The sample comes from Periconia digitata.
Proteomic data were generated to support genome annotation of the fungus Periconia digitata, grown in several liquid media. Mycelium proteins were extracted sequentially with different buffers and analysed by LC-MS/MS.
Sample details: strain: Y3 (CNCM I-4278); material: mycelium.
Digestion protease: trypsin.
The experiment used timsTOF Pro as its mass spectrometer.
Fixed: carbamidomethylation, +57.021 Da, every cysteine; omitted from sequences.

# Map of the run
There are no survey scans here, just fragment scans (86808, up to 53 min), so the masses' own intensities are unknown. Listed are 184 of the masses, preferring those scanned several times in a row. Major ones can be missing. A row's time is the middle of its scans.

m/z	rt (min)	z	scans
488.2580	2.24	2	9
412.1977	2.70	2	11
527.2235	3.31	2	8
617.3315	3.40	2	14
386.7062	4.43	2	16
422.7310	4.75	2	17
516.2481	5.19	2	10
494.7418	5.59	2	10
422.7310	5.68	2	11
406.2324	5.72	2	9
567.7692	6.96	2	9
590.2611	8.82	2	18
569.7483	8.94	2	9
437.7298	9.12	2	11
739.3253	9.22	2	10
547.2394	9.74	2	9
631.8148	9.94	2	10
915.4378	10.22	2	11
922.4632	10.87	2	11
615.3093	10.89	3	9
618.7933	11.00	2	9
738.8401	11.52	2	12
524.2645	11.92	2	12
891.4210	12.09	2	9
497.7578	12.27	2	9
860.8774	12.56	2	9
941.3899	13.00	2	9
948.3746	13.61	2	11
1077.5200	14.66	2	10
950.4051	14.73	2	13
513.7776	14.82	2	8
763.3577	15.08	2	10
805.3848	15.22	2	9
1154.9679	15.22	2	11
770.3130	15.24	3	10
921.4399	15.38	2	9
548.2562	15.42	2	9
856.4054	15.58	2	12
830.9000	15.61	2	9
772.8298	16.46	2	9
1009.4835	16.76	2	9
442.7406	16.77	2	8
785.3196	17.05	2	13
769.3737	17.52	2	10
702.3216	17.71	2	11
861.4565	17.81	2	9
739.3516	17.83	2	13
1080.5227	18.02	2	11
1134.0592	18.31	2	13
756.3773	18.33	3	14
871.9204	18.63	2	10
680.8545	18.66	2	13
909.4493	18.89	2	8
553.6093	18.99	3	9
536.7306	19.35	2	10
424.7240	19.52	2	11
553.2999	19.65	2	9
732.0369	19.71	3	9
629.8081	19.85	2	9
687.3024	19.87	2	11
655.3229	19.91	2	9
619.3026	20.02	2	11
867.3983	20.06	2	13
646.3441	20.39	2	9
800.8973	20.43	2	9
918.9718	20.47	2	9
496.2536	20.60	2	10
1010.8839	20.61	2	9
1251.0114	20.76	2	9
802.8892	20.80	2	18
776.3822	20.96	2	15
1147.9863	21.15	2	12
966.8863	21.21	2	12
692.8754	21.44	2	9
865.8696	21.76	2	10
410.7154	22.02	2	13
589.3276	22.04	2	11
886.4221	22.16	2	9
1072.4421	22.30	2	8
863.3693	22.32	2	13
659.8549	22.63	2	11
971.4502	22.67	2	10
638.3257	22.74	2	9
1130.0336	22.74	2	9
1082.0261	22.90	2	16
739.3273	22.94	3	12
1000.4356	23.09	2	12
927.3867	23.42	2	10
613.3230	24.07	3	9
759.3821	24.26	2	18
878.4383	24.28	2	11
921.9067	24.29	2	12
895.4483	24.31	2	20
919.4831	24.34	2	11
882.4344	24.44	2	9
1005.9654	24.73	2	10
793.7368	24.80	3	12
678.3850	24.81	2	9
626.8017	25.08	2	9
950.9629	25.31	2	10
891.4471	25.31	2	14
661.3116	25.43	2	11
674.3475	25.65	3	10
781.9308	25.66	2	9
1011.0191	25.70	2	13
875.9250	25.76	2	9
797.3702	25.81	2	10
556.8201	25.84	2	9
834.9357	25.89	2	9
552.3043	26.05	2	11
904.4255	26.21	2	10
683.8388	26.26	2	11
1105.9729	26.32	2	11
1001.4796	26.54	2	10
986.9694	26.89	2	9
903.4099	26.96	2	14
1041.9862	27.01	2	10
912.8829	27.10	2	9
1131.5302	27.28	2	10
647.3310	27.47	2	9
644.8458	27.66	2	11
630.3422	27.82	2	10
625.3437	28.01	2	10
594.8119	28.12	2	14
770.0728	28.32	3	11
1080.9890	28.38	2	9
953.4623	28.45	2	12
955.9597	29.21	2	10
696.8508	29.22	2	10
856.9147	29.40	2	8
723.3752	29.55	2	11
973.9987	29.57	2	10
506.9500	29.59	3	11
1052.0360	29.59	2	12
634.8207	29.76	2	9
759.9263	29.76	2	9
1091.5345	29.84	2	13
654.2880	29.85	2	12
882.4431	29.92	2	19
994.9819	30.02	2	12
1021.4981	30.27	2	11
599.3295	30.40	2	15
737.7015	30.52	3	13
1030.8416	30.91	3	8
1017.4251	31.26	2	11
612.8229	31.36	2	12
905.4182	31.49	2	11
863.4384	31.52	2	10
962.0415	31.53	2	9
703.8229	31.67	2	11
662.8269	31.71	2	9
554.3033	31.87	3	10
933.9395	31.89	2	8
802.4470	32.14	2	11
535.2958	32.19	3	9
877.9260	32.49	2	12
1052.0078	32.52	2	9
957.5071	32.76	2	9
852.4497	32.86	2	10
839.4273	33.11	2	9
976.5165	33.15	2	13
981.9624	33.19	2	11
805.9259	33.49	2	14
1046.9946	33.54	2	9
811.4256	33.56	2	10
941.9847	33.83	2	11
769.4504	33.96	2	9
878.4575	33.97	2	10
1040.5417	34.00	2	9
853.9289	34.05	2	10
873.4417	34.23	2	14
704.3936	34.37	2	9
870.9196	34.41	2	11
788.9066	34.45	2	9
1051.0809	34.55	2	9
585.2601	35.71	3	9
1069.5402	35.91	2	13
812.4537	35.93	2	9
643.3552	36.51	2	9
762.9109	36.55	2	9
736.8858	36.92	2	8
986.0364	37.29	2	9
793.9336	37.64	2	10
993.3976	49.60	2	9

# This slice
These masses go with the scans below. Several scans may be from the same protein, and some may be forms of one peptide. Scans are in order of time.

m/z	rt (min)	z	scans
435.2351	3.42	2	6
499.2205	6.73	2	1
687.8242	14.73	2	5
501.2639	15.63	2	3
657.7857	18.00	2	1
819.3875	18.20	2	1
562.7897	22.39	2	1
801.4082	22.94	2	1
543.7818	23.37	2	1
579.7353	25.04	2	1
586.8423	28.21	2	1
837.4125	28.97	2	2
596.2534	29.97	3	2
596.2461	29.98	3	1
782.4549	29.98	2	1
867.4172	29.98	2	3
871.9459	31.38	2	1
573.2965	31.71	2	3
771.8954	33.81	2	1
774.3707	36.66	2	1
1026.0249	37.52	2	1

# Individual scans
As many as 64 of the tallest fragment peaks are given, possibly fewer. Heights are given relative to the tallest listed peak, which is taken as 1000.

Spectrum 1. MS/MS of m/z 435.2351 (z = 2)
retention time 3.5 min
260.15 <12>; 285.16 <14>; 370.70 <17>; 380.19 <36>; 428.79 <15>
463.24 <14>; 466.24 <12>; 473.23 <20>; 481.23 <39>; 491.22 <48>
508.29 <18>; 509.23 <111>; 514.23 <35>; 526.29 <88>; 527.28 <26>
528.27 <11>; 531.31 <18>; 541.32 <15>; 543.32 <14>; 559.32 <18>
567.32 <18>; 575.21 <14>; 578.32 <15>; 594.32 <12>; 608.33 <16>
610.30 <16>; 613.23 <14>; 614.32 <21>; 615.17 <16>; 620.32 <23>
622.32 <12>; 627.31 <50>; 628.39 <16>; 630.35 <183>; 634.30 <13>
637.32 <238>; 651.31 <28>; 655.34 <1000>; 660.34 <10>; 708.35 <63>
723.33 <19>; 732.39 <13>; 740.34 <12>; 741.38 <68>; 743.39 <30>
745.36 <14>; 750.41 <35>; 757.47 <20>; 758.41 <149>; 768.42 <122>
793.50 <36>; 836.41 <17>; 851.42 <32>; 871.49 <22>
Potential peptides:
* TIEELHK	doubtful, 30%
From: GTP-binding protein rhoA (PDIGIT_LOCUS11778, A0A9W4XXX3), if the peptide is right
Ion assignments: 526.29 is y4+ | 655.34 is y5+ | 768.42 is y6+ | 473.23 is b4+ | 508.29 is y4-H2O+ | 637.32 is y5-H2O+ | 750.41 is y6-H2O+ | 509.23 is int(EELH)

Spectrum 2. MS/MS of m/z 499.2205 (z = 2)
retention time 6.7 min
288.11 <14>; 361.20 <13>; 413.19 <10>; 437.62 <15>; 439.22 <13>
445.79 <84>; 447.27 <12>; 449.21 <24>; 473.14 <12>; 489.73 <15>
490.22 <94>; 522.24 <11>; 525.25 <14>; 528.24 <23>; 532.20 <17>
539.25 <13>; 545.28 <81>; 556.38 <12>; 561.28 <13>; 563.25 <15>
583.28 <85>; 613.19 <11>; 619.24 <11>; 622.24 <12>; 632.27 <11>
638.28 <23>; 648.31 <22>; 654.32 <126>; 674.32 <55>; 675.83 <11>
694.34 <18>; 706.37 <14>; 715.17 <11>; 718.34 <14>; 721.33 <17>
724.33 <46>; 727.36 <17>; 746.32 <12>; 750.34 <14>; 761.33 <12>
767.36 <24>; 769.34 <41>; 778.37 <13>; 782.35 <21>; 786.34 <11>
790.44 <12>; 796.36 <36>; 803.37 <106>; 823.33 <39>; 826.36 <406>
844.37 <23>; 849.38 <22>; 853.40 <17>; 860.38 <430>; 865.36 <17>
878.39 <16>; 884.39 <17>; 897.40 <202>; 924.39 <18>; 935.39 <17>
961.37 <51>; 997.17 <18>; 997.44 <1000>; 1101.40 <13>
Potential peptides:
* HGEEPSWR	fairly confident, 95%
From: Uncharacterized protein (PDIGIT_LOCUS12589, A0A9W4UNX7)
Ion assignments: 361.20 is y2+ | 545.28 is y4+ | 674.32 is y5+ | 803.37 is y6+ | 860.38 is y7+ | 823.33 is b7+ | 528.24 is y4-NH3+ | 786.34 is y6-NH3+ | 532.20 is b5-H2O+ | 619.24 is b6-H2O+ | 490.22 is parent-H2O++

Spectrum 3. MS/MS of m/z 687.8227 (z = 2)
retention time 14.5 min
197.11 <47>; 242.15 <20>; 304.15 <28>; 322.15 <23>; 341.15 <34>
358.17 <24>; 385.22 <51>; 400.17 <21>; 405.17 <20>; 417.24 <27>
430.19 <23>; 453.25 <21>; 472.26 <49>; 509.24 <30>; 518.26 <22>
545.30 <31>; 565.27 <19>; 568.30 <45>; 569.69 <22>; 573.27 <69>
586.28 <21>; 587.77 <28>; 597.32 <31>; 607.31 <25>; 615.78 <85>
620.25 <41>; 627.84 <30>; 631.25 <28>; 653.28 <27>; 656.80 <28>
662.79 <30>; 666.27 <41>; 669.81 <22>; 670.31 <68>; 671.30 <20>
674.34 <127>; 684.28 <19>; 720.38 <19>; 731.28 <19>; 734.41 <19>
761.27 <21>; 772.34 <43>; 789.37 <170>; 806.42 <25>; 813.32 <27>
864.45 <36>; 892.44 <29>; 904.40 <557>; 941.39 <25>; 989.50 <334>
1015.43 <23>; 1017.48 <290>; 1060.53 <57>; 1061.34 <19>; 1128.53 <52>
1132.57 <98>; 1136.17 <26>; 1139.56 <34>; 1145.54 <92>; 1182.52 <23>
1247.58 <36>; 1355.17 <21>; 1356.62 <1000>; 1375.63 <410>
Potential peptides:
* QTQLDDEQIER	confident, 99%
From: Uncharacterized protein (PDIGIT_LOCUS8711, A0A9W4UJ48)
Ion assignments: 304.15 is y2+ | 417.24 is y3+ | 545.30 is y4+ | 674.34 is y5+ | 789.37 is y6+ | 904.40 is y7+ | 1017.48 is y8+ | 509.24 is y8++ | 1145.54 is y9+ | 573.27 is y9++ | 358.17 is b3+ | 586.28 is b5+ | 772.34 is y6-NH3+ | 1128.53 is y9-NH3+ | 341.15 is b3-NH3+ | 453.25 is b4-H2O+ | 684.28 is b6-NH3+ | 813.32 is b7-NH3+ | 941.39 is b8-NH3+ | 1182.52 is b10-H2O+

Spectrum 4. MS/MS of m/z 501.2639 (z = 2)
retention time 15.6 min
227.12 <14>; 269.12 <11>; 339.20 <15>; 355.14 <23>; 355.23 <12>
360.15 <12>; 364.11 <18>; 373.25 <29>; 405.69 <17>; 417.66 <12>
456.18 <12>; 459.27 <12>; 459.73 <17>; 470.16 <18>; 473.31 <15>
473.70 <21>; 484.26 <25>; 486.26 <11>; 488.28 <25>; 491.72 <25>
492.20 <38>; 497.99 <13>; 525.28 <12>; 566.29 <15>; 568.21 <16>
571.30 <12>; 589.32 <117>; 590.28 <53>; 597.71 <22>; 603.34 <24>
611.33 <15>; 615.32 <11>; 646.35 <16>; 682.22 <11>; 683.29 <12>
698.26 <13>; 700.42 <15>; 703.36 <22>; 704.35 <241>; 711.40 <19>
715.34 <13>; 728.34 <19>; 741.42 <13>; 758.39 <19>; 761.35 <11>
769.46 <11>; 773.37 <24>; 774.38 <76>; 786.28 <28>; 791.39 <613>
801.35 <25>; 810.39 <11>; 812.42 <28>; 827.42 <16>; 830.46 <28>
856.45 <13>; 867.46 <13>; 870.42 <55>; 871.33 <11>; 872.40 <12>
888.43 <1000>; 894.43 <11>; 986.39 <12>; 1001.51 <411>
Potential peptides:
* LPSDTDVVR	confident, 99%
From: Carrier domain-containing protein (PDIGIT_LOCUS15739, A0A9W4XVL8)
Ion assignments: 373.25 is y3+ | 488.28 is y4+ | 589.32 is y5+ | 704.35 is y6+ | 791.39 is y7+ | 888.43 is y8+ | 728.34 is b7+ | 827.42 is b8+ | 773.37 is y7-H2O+ | 870.42 is y8-H2O+ | 1001.51 is parent+

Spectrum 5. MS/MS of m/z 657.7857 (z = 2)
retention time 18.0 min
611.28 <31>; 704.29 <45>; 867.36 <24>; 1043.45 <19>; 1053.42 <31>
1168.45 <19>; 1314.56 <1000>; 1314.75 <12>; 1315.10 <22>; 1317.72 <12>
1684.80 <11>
Potential peptides:
* RDPYGDYWDK	fairly confident, 90%
From: Uncharacterized protein (PDIGIT_LOCUS12589, A0A9W4UNX7)
Ion assignments: 611.28 is y4+ | 1043.45 is y8+ | 704.29 is b6+ | 867.36 is b7+ | 1053.42 is b8+ | 1168.45 is b9+ | 1314.56 is parent+

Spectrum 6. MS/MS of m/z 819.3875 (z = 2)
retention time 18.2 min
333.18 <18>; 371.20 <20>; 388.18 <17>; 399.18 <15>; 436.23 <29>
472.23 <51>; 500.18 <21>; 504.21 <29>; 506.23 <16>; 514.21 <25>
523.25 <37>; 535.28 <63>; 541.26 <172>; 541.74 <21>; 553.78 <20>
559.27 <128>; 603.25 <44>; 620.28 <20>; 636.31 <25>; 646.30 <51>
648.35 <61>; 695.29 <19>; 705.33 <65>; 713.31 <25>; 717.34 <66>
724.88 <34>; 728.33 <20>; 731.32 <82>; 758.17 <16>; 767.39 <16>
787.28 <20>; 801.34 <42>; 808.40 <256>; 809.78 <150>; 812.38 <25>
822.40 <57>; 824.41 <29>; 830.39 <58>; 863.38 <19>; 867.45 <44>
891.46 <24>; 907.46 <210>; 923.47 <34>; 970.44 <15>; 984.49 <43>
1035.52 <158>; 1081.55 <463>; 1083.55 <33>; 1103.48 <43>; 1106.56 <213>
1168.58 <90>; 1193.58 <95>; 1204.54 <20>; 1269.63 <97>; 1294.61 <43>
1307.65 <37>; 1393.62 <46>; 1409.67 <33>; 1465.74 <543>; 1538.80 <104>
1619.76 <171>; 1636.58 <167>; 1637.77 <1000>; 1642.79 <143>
Potential peptides:
* VEDTSAQVCLTTSAR	confident, 99%
From: Carrier domain-containing protein (PDIGIT_LOCUS15739, A0A9W4XVL8)
Ion assignments: 333.18 is y3+ | 535.28 is y5+ | 648.35 is y6+ | 808.40 is y7+ | 907.46 is y8+ | 1035.52 is y9+ | 1106.56 is y10+ | 553.78 is y10++ | 1193.58 is y11+ | 1294.61 is y12+ | 1409.67 is y13+ | 705.33 is y13++ | 603.25 is b6+ | 731.32 is b7+ | 830.39 is b8+ | 1103.48 is b10+ | 1204.54 is b11+ | 514.21 is b5-H2O+ | 713.31 is b7-H2O+ | 812.38 is b8-H2O+ | 1637.77 is parent+ | 388.18 is int(TSAQ)

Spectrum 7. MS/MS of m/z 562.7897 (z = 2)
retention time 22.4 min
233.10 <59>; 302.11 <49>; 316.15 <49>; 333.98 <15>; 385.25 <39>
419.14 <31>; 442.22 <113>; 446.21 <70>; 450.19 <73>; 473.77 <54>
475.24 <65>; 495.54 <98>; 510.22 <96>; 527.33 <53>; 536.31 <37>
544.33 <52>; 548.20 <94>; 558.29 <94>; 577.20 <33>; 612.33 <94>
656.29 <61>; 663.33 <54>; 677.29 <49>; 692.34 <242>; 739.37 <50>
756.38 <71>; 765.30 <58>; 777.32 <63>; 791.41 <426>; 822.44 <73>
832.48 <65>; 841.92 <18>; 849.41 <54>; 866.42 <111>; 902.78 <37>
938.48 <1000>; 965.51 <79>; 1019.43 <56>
Potential peptides:
* SVFVESISEK	tentative, 60%
From: Carrier domain-containing protein (PDIGIT_LOCUS15739, A0A9W4XVL8), if the peptide is right
Ion assignments: 692.34 is y6+ | 791.41 is y7+ | 938.48 is y8+ | 316.15 is int(VES)

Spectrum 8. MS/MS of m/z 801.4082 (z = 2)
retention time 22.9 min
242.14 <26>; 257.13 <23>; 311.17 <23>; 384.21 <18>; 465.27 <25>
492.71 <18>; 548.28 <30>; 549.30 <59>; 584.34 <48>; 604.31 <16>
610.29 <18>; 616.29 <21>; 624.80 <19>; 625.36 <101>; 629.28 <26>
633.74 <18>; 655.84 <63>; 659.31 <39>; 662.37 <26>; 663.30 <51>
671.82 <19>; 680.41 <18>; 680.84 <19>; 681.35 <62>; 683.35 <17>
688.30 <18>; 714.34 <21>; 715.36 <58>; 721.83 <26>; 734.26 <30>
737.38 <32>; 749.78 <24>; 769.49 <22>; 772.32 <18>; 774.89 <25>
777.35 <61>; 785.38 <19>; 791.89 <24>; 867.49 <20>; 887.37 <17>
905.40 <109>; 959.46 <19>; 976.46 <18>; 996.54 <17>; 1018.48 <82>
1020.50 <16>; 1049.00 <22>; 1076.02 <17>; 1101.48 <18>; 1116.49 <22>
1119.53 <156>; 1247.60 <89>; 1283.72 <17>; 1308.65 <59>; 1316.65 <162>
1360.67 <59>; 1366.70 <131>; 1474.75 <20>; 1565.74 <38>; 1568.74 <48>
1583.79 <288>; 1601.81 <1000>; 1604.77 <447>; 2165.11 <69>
Potential peptides:
* QLLQTLQNDSTNAR	confident, 99%
From: Carrier domain-containing protein (PDIGIT_LOCUS15739, A0A9W4XVL8)
Ion assignments: 548.28 is y5+ | 663.30 is y6+ | 777.35 is y7+ | 905.40 is y8+ | 1018.48 is y9+ | 1119.53 is y10+ | 1247.60 is y11+ | 1360.67 is y12+ | 680.84 is y12++ | 737.38 is y13++ | 242.14 is b2+ | 584.34 is b5+ | 887.37 is y8-H2O+ | 465.27 is b4-H2O+ | 1601.81 is parent+

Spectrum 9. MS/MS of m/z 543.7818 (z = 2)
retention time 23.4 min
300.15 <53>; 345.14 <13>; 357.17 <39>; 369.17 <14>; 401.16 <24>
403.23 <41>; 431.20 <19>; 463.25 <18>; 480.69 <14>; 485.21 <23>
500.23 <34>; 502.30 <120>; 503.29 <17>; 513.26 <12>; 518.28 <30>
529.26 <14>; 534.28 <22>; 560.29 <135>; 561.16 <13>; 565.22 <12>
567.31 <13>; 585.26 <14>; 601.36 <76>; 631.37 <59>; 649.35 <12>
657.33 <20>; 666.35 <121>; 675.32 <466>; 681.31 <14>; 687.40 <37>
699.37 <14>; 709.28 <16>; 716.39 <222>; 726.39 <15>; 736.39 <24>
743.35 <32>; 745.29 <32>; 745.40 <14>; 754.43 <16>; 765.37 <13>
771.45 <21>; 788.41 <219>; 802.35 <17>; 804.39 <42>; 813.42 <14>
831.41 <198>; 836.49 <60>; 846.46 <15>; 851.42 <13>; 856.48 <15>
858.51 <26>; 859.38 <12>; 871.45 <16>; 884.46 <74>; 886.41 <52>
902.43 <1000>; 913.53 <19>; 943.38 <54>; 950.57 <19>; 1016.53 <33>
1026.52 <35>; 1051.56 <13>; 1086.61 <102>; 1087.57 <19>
Potential peptides:
* AIADDVVIDR	leaning, 80%
From: Carrier domain-containing protein (PDIGIT_LOCUS15739, A0A9W4XVL8), if the peptide is right
Ion assignments: 403.23 is y3+ | 502.30 is y4+ | 601.36 is y5+ | 716.39 is y6+ | 831.41 is y7+ | 902.43 is y8+ | 699.37 is y6-NH3+ | 813.42 is y7-H2O+ | 884.46 is y8-H2O+ | 666.35 is b7-H2O+ | 300.15 is int(IAD)

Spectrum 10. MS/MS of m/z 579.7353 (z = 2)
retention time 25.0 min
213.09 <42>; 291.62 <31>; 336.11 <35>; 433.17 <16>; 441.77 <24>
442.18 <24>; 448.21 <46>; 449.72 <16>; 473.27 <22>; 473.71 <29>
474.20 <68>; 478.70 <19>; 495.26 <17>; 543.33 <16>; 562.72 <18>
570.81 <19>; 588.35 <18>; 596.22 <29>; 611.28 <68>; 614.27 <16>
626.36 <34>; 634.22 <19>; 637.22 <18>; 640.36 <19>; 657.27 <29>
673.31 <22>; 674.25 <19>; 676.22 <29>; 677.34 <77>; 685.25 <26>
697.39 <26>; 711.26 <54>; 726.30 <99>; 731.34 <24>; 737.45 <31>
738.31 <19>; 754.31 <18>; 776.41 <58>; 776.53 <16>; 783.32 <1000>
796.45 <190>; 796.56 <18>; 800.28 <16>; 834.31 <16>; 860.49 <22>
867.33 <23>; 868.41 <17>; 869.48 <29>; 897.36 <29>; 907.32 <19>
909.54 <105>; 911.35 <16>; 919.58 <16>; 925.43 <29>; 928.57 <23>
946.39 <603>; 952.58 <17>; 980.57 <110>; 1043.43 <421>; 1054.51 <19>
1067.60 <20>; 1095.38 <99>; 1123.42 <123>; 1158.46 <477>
Relative to scan 5, this peptide measures about 156.10 Da lighter. The peaks in common include that scan's y4+ and y8+. Shifted by that mass: scan 5's b7+ to 711.26 (b6+ here).
Potential peptides:
* DPYGDYWDK	confident, 99%
From: Uncharacterized protein (PDIGIT_LOCUS12589, A0A9W4UNX7)
Ion assignments: 448.21 is y3+ | 611.28 is y4+ | 726.30 is y5+ | 783.32 is y6+ | 946.39 is y7+ | 1043.43 is y8+ | 213.09 is b2+ | 433.17 is b4+ | 711.26 is b6+ | 1158.46 is parent+

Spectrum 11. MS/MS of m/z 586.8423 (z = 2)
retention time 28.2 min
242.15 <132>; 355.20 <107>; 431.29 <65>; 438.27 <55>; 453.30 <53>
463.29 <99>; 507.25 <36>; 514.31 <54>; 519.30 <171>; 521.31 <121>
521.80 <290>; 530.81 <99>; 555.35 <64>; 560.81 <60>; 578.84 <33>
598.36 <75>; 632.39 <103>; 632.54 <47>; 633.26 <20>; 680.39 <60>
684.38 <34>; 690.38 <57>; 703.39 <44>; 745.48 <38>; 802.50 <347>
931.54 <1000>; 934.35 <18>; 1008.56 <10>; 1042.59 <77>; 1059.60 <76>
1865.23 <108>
Potential peptides:
* LQEGLIALSTK	confident, 99%
From: Carrier domain-containing protein (PDIGIT_LOCUS15739, A0A9W4XVL8)
Ion assignments: 519.30 is y5+ | 632.39 is y6+ | 745.48 is y7+ | 802.50 is y8+ | 931.54 is y9+ | 1059.60 is y10+ | 242.15 is b2+ | 1042.59 is y10-NH3+ | 1008.56 is b10-H2O+

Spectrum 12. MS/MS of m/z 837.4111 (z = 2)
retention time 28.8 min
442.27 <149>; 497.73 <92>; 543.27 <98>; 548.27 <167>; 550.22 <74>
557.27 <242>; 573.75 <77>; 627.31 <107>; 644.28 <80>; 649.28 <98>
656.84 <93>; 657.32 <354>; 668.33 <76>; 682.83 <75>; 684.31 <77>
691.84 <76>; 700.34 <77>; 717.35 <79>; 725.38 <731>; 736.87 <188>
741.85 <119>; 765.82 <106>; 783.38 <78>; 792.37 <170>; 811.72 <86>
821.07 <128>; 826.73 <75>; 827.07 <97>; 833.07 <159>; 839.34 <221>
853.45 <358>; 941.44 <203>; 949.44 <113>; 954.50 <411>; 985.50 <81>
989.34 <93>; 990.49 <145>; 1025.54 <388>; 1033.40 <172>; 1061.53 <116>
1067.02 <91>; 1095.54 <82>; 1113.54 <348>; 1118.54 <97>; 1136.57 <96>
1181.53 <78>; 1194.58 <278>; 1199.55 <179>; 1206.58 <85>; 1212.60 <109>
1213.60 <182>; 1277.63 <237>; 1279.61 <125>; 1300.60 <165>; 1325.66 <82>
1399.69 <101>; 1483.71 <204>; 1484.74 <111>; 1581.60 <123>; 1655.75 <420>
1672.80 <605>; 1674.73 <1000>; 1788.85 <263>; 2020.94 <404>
Potential peptides:
* FESWVATQPDAPAVR	fairly confident, 90%
From: Carrier domain-containing protein (PDIGIT_LOCUS15739, A0A9W4XVL8)
Ion assignments: 442.27 is y4+ | 725.38 is y7+ | 853.45 is y8+ | 954.50 is y9+ | 1025.54 is y10+ | 949.44 is b8+
Probably co-isolated: VPDPSTLTSNTVTSTANTDAASYAK [z=3] - 1113.54 is b11+ | 1199.55 is y12+ | 1212.60 is b12+ | 1300.60 is y13+

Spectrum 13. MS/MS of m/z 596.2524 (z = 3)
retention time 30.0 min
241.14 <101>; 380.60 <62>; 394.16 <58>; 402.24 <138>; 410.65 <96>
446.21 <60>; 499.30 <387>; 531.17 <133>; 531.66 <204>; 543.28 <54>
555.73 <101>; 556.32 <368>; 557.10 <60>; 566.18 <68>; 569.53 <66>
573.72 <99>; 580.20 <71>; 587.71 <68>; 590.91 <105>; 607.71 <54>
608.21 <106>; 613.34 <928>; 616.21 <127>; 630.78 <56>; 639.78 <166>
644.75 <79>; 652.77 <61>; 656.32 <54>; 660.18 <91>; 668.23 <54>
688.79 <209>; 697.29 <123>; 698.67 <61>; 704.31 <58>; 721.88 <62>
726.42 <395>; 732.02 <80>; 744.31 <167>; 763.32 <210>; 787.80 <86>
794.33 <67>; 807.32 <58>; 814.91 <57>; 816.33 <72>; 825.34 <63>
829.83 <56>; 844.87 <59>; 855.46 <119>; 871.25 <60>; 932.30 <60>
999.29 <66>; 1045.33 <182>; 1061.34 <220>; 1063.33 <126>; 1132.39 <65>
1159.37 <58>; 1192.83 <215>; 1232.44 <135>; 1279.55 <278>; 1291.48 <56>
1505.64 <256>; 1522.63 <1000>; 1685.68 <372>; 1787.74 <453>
Potential peptides:
* TYEDGLEAELGGPGAVR with an iron(III) ion in place of three protons (+52.911 Da); the site is not settled	fairly confident, 90%
From: Uncharacterized protein (PDIGIT_LOCUS12589, A0A9W4UNX7)
Ion assignments: 402.24 is y4+ | 499.30 is y5+ | 556.32 is y6+ | 613.34 is y7+ | 726.42 is y8+ | 855.46 is y9+ | 697.29 is y14++ | 1522.63 is y15+ | 1685.68 is y16+ | 394.16 is b3+ | 688.79 is y14-NH3++

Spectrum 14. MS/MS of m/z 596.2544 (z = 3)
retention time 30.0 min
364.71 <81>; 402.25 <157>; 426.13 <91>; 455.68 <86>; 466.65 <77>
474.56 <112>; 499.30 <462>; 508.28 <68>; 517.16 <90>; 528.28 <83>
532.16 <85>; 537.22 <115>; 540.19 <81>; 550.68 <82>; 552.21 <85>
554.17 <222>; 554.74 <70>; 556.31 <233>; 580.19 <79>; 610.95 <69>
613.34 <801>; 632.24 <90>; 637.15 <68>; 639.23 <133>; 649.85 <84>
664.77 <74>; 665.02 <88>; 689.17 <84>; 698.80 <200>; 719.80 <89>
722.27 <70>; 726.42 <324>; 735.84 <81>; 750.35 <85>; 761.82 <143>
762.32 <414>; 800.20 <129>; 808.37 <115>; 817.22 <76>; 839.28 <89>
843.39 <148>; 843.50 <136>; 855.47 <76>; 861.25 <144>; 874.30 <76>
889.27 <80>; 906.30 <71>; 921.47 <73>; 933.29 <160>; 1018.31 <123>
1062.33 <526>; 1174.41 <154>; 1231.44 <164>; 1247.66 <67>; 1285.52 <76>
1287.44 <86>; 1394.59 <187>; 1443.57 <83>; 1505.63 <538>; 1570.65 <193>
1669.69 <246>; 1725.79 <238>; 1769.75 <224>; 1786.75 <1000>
The same precursor as scan 13 and at about the same time. A modification may sit on another residue here, which would move the fragments between the two sites. Shared peaks include scan 13's y4+, y5+, y6+, y7+, y8+ and y9+.
Potential peptides:
* TYEDGLEAELGGPGAVR plus an iron(III) ion in place of three protons (+52.911 Da), site not determined	fairly confident, 90%
From: Uncharacterized protein (PDIGIT_LOCUS12589, A0A9W4UNX7)
Ion assignments: 402.25 is y4+ | 499.30 is y5+ | 556.31 is y6+ | 613.34 is y7+ | 726.42 is y8+ | 855.47 is y9+ | 554.74 is y11++ | 761.82 is y15++ | 861.25 is b7+ | 1174.41 is b10+ | 1231.44 is b11+ | 1505.63 is y15-NH3+ | 1786.75 is parent+

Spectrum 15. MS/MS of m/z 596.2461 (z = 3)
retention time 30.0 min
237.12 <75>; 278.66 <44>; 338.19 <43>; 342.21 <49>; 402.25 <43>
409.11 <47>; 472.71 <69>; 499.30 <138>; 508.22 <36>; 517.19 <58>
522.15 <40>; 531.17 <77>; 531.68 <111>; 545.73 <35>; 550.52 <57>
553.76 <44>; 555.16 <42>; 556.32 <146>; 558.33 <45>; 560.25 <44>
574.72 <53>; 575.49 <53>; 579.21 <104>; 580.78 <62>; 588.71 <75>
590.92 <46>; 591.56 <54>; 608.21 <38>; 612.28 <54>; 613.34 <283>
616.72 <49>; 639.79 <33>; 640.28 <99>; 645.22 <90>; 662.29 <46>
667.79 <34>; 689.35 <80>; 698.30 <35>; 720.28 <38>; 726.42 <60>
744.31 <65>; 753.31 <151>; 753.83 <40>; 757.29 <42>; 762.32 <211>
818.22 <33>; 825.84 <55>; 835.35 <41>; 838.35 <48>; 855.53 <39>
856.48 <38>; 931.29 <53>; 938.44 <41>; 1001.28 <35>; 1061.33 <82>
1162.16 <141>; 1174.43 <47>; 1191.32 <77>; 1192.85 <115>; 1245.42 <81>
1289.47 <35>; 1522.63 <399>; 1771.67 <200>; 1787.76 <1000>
Potential peptides:
* TYEDGLEAELGGPGAVR, carrying an iron(III) ion in place of three protons (+52.911 Da) at an undetermined site	tentative, 40%
From: Uncharacterized protein (PDIGIT_LOCUS12589, A0A9W4UNX7), if the peptide is right
Ion assignments: 402.25 is y4+ | 499.30 is y5+ | 556.32 is y6+ | 613.34 is y7+ | 726.42 is y8+ | 1522.63 is y15+ | 1061.33 is b9+ | 1174.43 is b10+ | 753.31 is y15-NH3++ | 237.12 is a2+

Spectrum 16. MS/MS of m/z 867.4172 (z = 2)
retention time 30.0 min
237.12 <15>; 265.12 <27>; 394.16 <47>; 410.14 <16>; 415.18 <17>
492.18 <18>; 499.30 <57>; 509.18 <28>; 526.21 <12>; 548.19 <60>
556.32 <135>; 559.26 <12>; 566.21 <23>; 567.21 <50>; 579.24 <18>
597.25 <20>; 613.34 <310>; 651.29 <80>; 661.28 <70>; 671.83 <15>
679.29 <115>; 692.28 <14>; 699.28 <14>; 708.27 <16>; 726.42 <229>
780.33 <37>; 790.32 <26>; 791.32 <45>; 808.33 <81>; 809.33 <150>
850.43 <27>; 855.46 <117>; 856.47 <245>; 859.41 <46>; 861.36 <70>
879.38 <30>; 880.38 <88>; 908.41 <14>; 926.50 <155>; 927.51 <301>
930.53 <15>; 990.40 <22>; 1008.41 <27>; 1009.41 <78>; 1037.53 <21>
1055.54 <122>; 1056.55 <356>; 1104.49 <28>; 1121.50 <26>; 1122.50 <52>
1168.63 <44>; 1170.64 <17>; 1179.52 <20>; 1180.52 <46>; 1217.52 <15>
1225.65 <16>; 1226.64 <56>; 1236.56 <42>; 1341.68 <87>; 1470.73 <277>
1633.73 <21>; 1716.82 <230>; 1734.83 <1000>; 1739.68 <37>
Relative to scan 13, this peptide measures about 52.92 Da lighter. Shared peaks include that scan's b3+, y5+, y6+, y7+, y8+ and y9+.
Potential peptides:
* TYEDGLEAELGGPGAVR	confident, 99%
From: Uncharacterized protein (PDIGIT_LOCUS12589, A0A9W4UNX7)
Ion assignments: 499.30 is y5+ | 556.32 is y6+ | 613.34 is y7+ | 726.42 is y8+ | 855.46 is y9+ | 926.50 is y10+ | 1055.54 is y11+ | 1168.63 is y12+ | 1225.65 is y13+ | 265.12 is b2+ | 394.16 is b3+ | 509.18 is b4+ | 566.21 is b5+ | 679.29 is b6+ | 808.33 is b7+ | 879.38 is b8+ | 1008.41 is b9+ | 1121.50 is b10+ | 1037.53 is y11-H2O+ | 548.19 is b5-H2O+ | 661.28 is b6-H2O+ | 790.32 is b7-H2O+ | 861.36 is b8-H2O+ | 990.40 is b9-H2O+ | 1217.52 is b12-H2O+ | 237.12 is a2+ | 651.29 is a6+ | 780.33 is a7+ | 415.18 is int(EDGL)

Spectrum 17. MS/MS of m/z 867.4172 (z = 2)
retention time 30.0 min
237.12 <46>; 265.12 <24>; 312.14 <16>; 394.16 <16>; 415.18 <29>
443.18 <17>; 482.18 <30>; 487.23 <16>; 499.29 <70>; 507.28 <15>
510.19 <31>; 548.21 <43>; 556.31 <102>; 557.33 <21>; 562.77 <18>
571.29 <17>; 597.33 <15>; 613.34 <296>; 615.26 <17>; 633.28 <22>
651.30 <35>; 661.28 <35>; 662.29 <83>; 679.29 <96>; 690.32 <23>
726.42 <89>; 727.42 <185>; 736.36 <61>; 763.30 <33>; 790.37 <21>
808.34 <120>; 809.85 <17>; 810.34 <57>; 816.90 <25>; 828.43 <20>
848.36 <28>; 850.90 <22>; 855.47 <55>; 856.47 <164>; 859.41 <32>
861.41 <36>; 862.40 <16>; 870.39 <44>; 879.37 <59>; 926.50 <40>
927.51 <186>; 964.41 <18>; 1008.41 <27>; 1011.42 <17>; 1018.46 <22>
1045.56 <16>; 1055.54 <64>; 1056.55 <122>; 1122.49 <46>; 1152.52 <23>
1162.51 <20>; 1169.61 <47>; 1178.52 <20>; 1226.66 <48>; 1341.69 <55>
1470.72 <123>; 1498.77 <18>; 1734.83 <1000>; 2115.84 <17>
Same precursor as scan 16 and at about the same time. Recurring here: that scan's b9+, y5+, y6+, y7+, y8+, y9+, y10+ and y11+.
Potential peptides:
* TYEDGLEAELGGPGAVR	confident, 99%
From: Uncharacterized protein (PDIGIT_LOCUS12589, A0A9W4UNX7)
Ion assignments: 499.29 is y5+ | 556.31 is y6+ | 613.34 is y7+ | 726.42 is y8+ | 855.47 is y9+ | 926.50 is y10+ | 1055.54 is y11+ | 816.90 is y16++ | 265.12 is b2+ | 394.16 is b3+ | 679.29 is b6+ | 808.34 is b7+ | 879.37 is b8+ | 1008.41 is b9+ | 1178.52 is b11+ | 548.21 is b5-H2O+ | 661.28 is b6-H2O+ | 237.12 is a2+ | 651.30 is a6+

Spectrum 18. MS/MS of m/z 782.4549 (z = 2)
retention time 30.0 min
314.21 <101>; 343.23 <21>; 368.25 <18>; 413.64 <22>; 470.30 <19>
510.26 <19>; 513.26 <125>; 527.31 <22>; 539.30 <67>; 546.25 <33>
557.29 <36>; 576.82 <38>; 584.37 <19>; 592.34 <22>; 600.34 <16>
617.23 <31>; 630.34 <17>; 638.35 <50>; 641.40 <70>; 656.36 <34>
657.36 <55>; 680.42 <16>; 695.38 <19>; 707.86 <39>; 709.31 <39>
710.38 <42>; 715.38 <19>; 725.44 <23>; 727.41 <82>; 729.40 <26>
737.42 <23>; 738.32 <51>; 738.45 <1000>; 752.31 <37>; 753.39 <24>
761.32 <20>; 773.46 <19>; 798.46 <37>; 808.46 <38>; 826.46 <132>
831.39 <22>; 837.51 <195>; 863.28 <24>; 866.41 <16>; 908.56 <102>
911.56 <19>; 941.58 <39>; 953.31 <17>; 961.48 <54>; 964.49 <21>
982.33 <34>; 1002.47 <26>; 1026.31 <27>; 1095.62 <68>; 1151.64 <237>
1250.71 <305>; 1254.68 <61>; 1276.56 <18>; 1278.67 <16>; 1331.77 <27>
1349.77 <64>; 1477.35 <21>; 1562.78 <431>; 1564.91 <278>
Potential peptides:
* TLVVGGEAVPGPVIQK	confident, 99%
From: Carrier domain-containing protein (PDIGIT_LOCUS15739, A0A9W4XVL8)
Ion assignments: 584.37 is y5+ | 641.40 is y6+ | 738.45 is y7+ | 837.51 is y8+ | 908.56 is y9+ | 1151.64 is y12+ | 1250.71 is y13+ | 1349.77 is y14+ | 314.21 is b3+ | 470.30 is b5+ | 527.31 is b6+ | 656.36 is b7+ | 727.41 is b8+ | 826.46 is b9+ | 539.30 is y11-NH3++ | 1331.77 is y14-H2O+ | 638.35 is b7-H2O+ | 808.46 is b9-H2O+ | 773.46 is parent-H2O++ | 592.34 is int(PGPVIQ)

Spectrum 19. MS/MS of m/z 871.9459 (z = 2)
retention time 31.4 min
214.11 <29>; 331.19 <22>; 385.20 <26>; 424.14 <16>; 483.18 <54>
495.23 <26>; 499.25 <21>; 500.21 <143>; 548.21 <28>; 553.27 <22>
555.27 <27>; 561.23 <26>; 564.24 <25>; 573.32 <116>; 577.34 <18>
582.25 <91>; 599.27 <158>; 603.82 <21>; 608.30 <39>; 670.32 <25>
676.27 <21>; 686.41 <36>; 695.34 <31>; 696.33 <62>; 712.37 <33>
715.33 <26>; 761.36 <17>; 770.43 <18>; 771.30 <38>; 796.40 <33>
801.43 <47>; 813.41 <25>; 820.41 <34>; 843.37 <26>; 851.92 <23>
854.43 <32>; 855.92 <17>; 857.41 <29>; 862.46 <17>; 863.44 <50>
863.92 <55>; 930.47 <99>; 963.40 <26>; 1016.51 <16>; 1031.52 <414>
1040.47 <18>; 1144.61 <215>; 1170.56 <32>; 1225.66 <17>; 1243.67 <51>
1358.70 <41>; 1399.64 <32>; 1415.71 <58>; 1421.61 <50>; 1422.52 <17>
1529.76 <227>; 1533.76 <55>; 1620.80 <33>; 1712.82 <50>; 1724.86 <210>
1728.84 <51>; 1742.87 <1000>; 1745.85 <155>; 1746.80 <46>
Potential peptides:
* NVNGDVITEDIELSPK	confident, 99%
From: Carrier domain-containing protein (PDIGIT_LOCUS15739, A0A9W4XVL8)
Ion assignments: 331.19 is y3+ | 573.32 is y5+ | 686.41 is y6+ | 801.43 is y7+ | 930.47 is y8+ | 1031.52 is y9+ | 1144.61 is y10+ | 1243.67 is y11+ | 1358.70 is y12+ | 1415.71 is y13+ | 1529.76 is y14+ | 500.21 is b5+ | 599.27 is b6+ | 813.41 is b8+ | 1170.56 is b11+ | 1225.66 is y11-H2O+ | 483.18 is b5-NH3+ | 582.25 is b6-NH3+ | 695.34 is b7-NH3+ | 863.44 is parent-NH3++ | 1742.87 is parent+

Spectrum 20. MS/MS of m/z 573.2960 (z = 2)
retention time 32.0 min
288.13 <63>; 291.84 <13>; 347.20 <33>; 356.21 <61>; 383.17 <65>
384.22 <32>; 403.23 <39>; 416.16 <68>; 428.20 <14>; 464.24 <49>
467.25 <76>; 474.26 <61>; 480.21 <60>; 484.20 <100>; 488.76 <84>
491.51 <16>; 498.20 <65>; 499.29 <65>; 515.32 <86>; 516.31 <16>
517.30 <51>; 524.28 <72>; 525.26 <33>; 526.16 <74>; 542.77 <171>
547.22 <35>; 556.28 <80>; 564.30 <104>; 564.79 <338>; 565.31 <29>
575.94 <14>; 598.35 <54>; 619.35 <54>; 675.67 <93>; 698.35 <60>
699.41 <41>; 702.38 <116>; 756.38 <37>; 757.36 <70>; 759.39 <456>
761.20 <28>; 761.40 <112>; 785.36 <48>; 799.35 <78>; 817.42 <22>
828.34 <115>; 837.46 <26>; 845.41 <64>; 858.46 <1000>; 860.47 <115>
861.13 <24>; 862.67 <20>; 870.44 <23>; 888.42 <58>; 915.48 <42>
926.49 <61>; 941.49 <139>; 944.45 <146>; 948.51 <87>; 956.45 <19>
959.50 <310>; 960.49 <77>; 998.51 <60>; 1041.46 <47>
Potential peptides:
* WTVGADILDR	confident, 99%
From: Carrier domain-containing protein (PDIGIT_LOCUS15739, A0A9W4XVL8)
Ion assignments: 403.23 is y3+ | 516.31 is y4+ | 702.38 is y6+ | 759.39 is y7+ | 858.46 is y8+ | 959.50 is y9+ | 288.13 is b2+ | 499.29 is y4-NH3+ | 941.49 is y9-H2O+ | 564.30 is parent-H2O++ | 564.79 is parent-NH3++

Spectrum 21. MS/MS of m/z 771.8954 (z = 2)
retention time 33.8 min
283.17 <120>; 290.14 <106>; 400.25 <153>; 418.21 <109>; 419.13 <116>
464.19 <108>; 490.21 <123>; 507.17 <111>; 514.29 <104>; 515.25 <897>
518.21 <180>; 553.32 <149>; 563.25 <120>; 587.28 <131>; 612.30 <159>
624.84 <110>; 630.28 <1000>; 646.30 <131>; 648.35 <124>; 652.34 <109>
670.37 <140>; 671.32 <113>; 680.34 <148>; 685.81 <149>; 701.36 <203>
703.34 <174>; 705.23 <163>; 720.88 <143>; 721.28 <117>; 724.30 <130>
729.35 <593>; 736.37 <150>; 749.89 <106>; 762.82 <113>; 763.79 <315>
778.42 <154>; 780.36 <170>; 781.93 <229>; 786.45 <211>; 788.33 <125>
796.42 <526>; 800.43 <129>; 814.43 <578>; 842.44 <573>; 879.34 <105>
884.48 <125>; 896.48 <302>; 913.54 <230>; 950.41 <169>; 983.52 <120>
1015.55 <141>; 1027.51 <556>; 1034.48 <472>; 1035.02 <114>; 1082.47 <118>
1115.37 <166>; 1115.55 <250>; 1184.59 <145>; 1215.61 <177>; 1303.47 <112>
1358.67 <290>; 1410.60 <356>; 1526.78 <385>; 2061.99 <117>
Potential peptides:
* AIGSVSWIVDPENR	confident, 99%
From: Carrier domain-containing protein (PDIGIT_LOCUS15739, A0A9W4XVL8)
Ion assignments: 418.21 is y3+ | 515.25 is y4+ | 630.28 is y5+ | 729.35 is y6+ | 842.44 is y7+ | 1115.55 is y9+ | 1358.67 is y12+ | 736.37 is y13++ | 701.36 is b7+ | 814.43 is b8+ | 671.32 is y12-NH3++ | 796.42 is b8-H2O+ | 786.45 is a8+

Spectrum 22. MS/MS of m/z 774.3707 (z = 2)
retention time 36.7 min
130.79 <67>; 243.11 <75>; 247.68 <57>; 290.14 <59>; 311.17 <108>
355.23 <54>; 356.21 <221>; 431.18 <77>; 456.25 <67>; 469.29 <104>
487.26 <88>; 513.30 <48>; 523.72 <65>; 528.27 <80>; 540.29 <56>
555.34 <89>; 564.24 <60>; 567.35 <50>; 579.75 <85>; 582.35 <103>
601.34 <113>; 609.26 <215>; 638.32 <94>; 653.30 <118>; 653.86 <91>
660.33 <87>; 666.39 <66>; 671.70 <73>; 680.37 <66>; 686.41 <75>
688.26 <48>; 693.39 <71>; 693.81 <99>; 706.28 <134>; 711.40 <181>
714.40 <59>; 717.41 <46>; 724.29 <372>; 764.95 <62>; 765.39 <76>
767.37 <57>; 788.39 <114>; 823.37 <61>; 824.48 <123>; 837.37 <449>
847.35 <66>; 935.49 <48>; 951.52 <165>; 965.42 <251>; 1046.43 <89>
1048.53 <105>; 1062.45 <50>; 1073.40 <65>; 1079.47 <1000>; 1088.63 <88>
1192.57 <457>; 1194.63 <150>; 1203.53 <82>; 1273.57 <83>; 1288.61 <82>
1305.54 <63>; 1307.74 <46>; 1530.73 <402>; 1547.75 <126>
Potential peptides: none found

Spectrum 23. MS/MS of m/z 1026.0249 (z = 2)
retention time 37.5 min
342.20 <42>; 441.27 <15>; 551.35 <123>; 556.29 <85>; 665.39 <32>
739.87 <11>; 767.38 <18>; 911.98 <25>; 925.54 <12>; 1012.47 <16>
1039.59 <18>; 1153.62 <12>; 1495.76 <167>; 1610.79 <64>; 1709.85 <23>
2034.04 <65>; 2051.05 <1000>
Potential peptides:
* LDLVDPNMNGGFINPPPIK	confident, 99%
From: Uncharacterized protein (PDIGIT_LOCUS12589, A0A9W4UNX7)
Ion assignments: 551.35 is y5+ | 665.39 is y6+ | 925.54 is y8+ | 1039.59 is y10+ | 1153.62 is y11+ | 1495.76 is y14+ | 1610.79 is y15+ | 1709.85 is y16+ | 911.98 is y17++ | 342.20 is b3+ | 441.27 is b4+ | 556.29 is b5+ | 767.38 is b7+ | 1012.47 is b9+ | 739.87 is y14-NH3++ | 2051.05 is parent+

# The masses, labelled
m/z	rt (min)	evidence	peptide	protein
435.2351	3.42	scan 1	TIEELHK (only a guess)	GTP-binding protein rhoA (A0A9W4XXX3), if the peptide is right
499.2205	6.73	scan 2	HGEEPSWR	Uncharacterized protein (A0A9W4UNX7)
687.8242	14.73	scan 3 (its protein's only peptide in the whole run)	QTQLDDEQIER	Uncharacterized protein (A0A9W4UJ48) (rests on one peptide)
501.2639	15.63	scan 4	LPSDTDVVR	Carrier domain-containing protein (A0A9W4XVL8)
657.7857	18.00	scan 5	RDPYGDYWDK	Uncharacterized protein (A0A9W4UNX7)
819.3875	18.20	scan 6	VEDTSAQVCLTTSAR	Carrier domain-containing protein (A0A9W4XVL8)
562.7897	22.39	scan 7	SVFVESISEK (uncertain)	Carrier domain-containing protein (A0A9W4XVL8), if the peptide is right
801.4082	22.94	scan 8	QLLQTLQNDSTNAR	Carrier domain-containing protein (A0A9W4XVL8)
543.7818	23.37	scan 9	AIADDVVIDR (uncertain)	Carrier domain-containing protein (A0A9W4XVL8), if the peptide is right
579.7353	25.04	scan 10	DPYGDYWDK	Uncharacterized protein (A0A9W4UNX7)
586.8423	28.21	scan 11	LQEGLIALSTK	Carrier domain-containing protein (A0A9W4XVL8)
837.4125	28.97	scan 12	FESWVATQPDAPAVR	Carrier domain-containing protein (A0A9W4XVL8)
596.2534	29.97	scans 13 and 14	TYEDGLEAELGGPGAVR with an iron(III) ion in place of three protons (+52.911 Da); the site is not settled	Uncharacterized protein (A0A9W4UNX7)
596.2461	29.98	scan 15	TYEDGLEAELGGPGAVR and an iron(III) ion in place of three protons (+52.911 Da), position not fixed by the fragments (only a guess)	Uncharacterized protein (A0A9W4UNX7), if the peptide is right
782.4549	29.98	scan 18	TLVVGGEAVPGPVIQK	Carrier domain-containing protein (A0A9W4XVL8)
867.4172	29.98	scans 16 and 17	TYEDGLEAELGGPGAVR	Uncharacterized protein (A0A9W4UNX7)
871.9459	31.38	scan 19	NVNGDVITEDIELSPK	Carrier domain-containing protein (A0A9W4XVL8)
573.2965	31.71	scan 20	WTVGADILDR	Carrier domain-containing protein (A0A9W4XVL8)
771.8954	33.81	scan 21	AIGSVSWIVDPENR	Carrier domain-containing protein (A0A9W4XVL8)
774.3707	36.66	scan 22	unknown	-
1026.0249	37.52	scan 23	LDLVDPNMNGGFINPPPIK	Uncharacterized protein (A0A9W4UNX7)

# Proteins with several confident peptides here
- Scans 2, 5, 10, 13, 14, 16, 17 and 23: 5 peptides of Uncharacterized protein (PDIGIT_LOCUS12589, A0A9W4UNX7). These scans cover residues 40-58, 62-71, 135-151 and 155-162 of its 162 residues. Scan 15 may belong here too.
- Scans 4, 6, 8, 11, 12, 18, 19, 20 and 21: 9 peptides of Carrier domain-containing protein (PDIGIT_LOCUS15739, A0A9W4XVL8). These scans cover residues 1772-1786, 1859-1873, 2074-2087, 2426-2436, 2449-2457, 3210-3219, 3677-3692, 4236-4249 and 4640-4655 of its 8019 residues. Scans 7 and 9 may belong here too.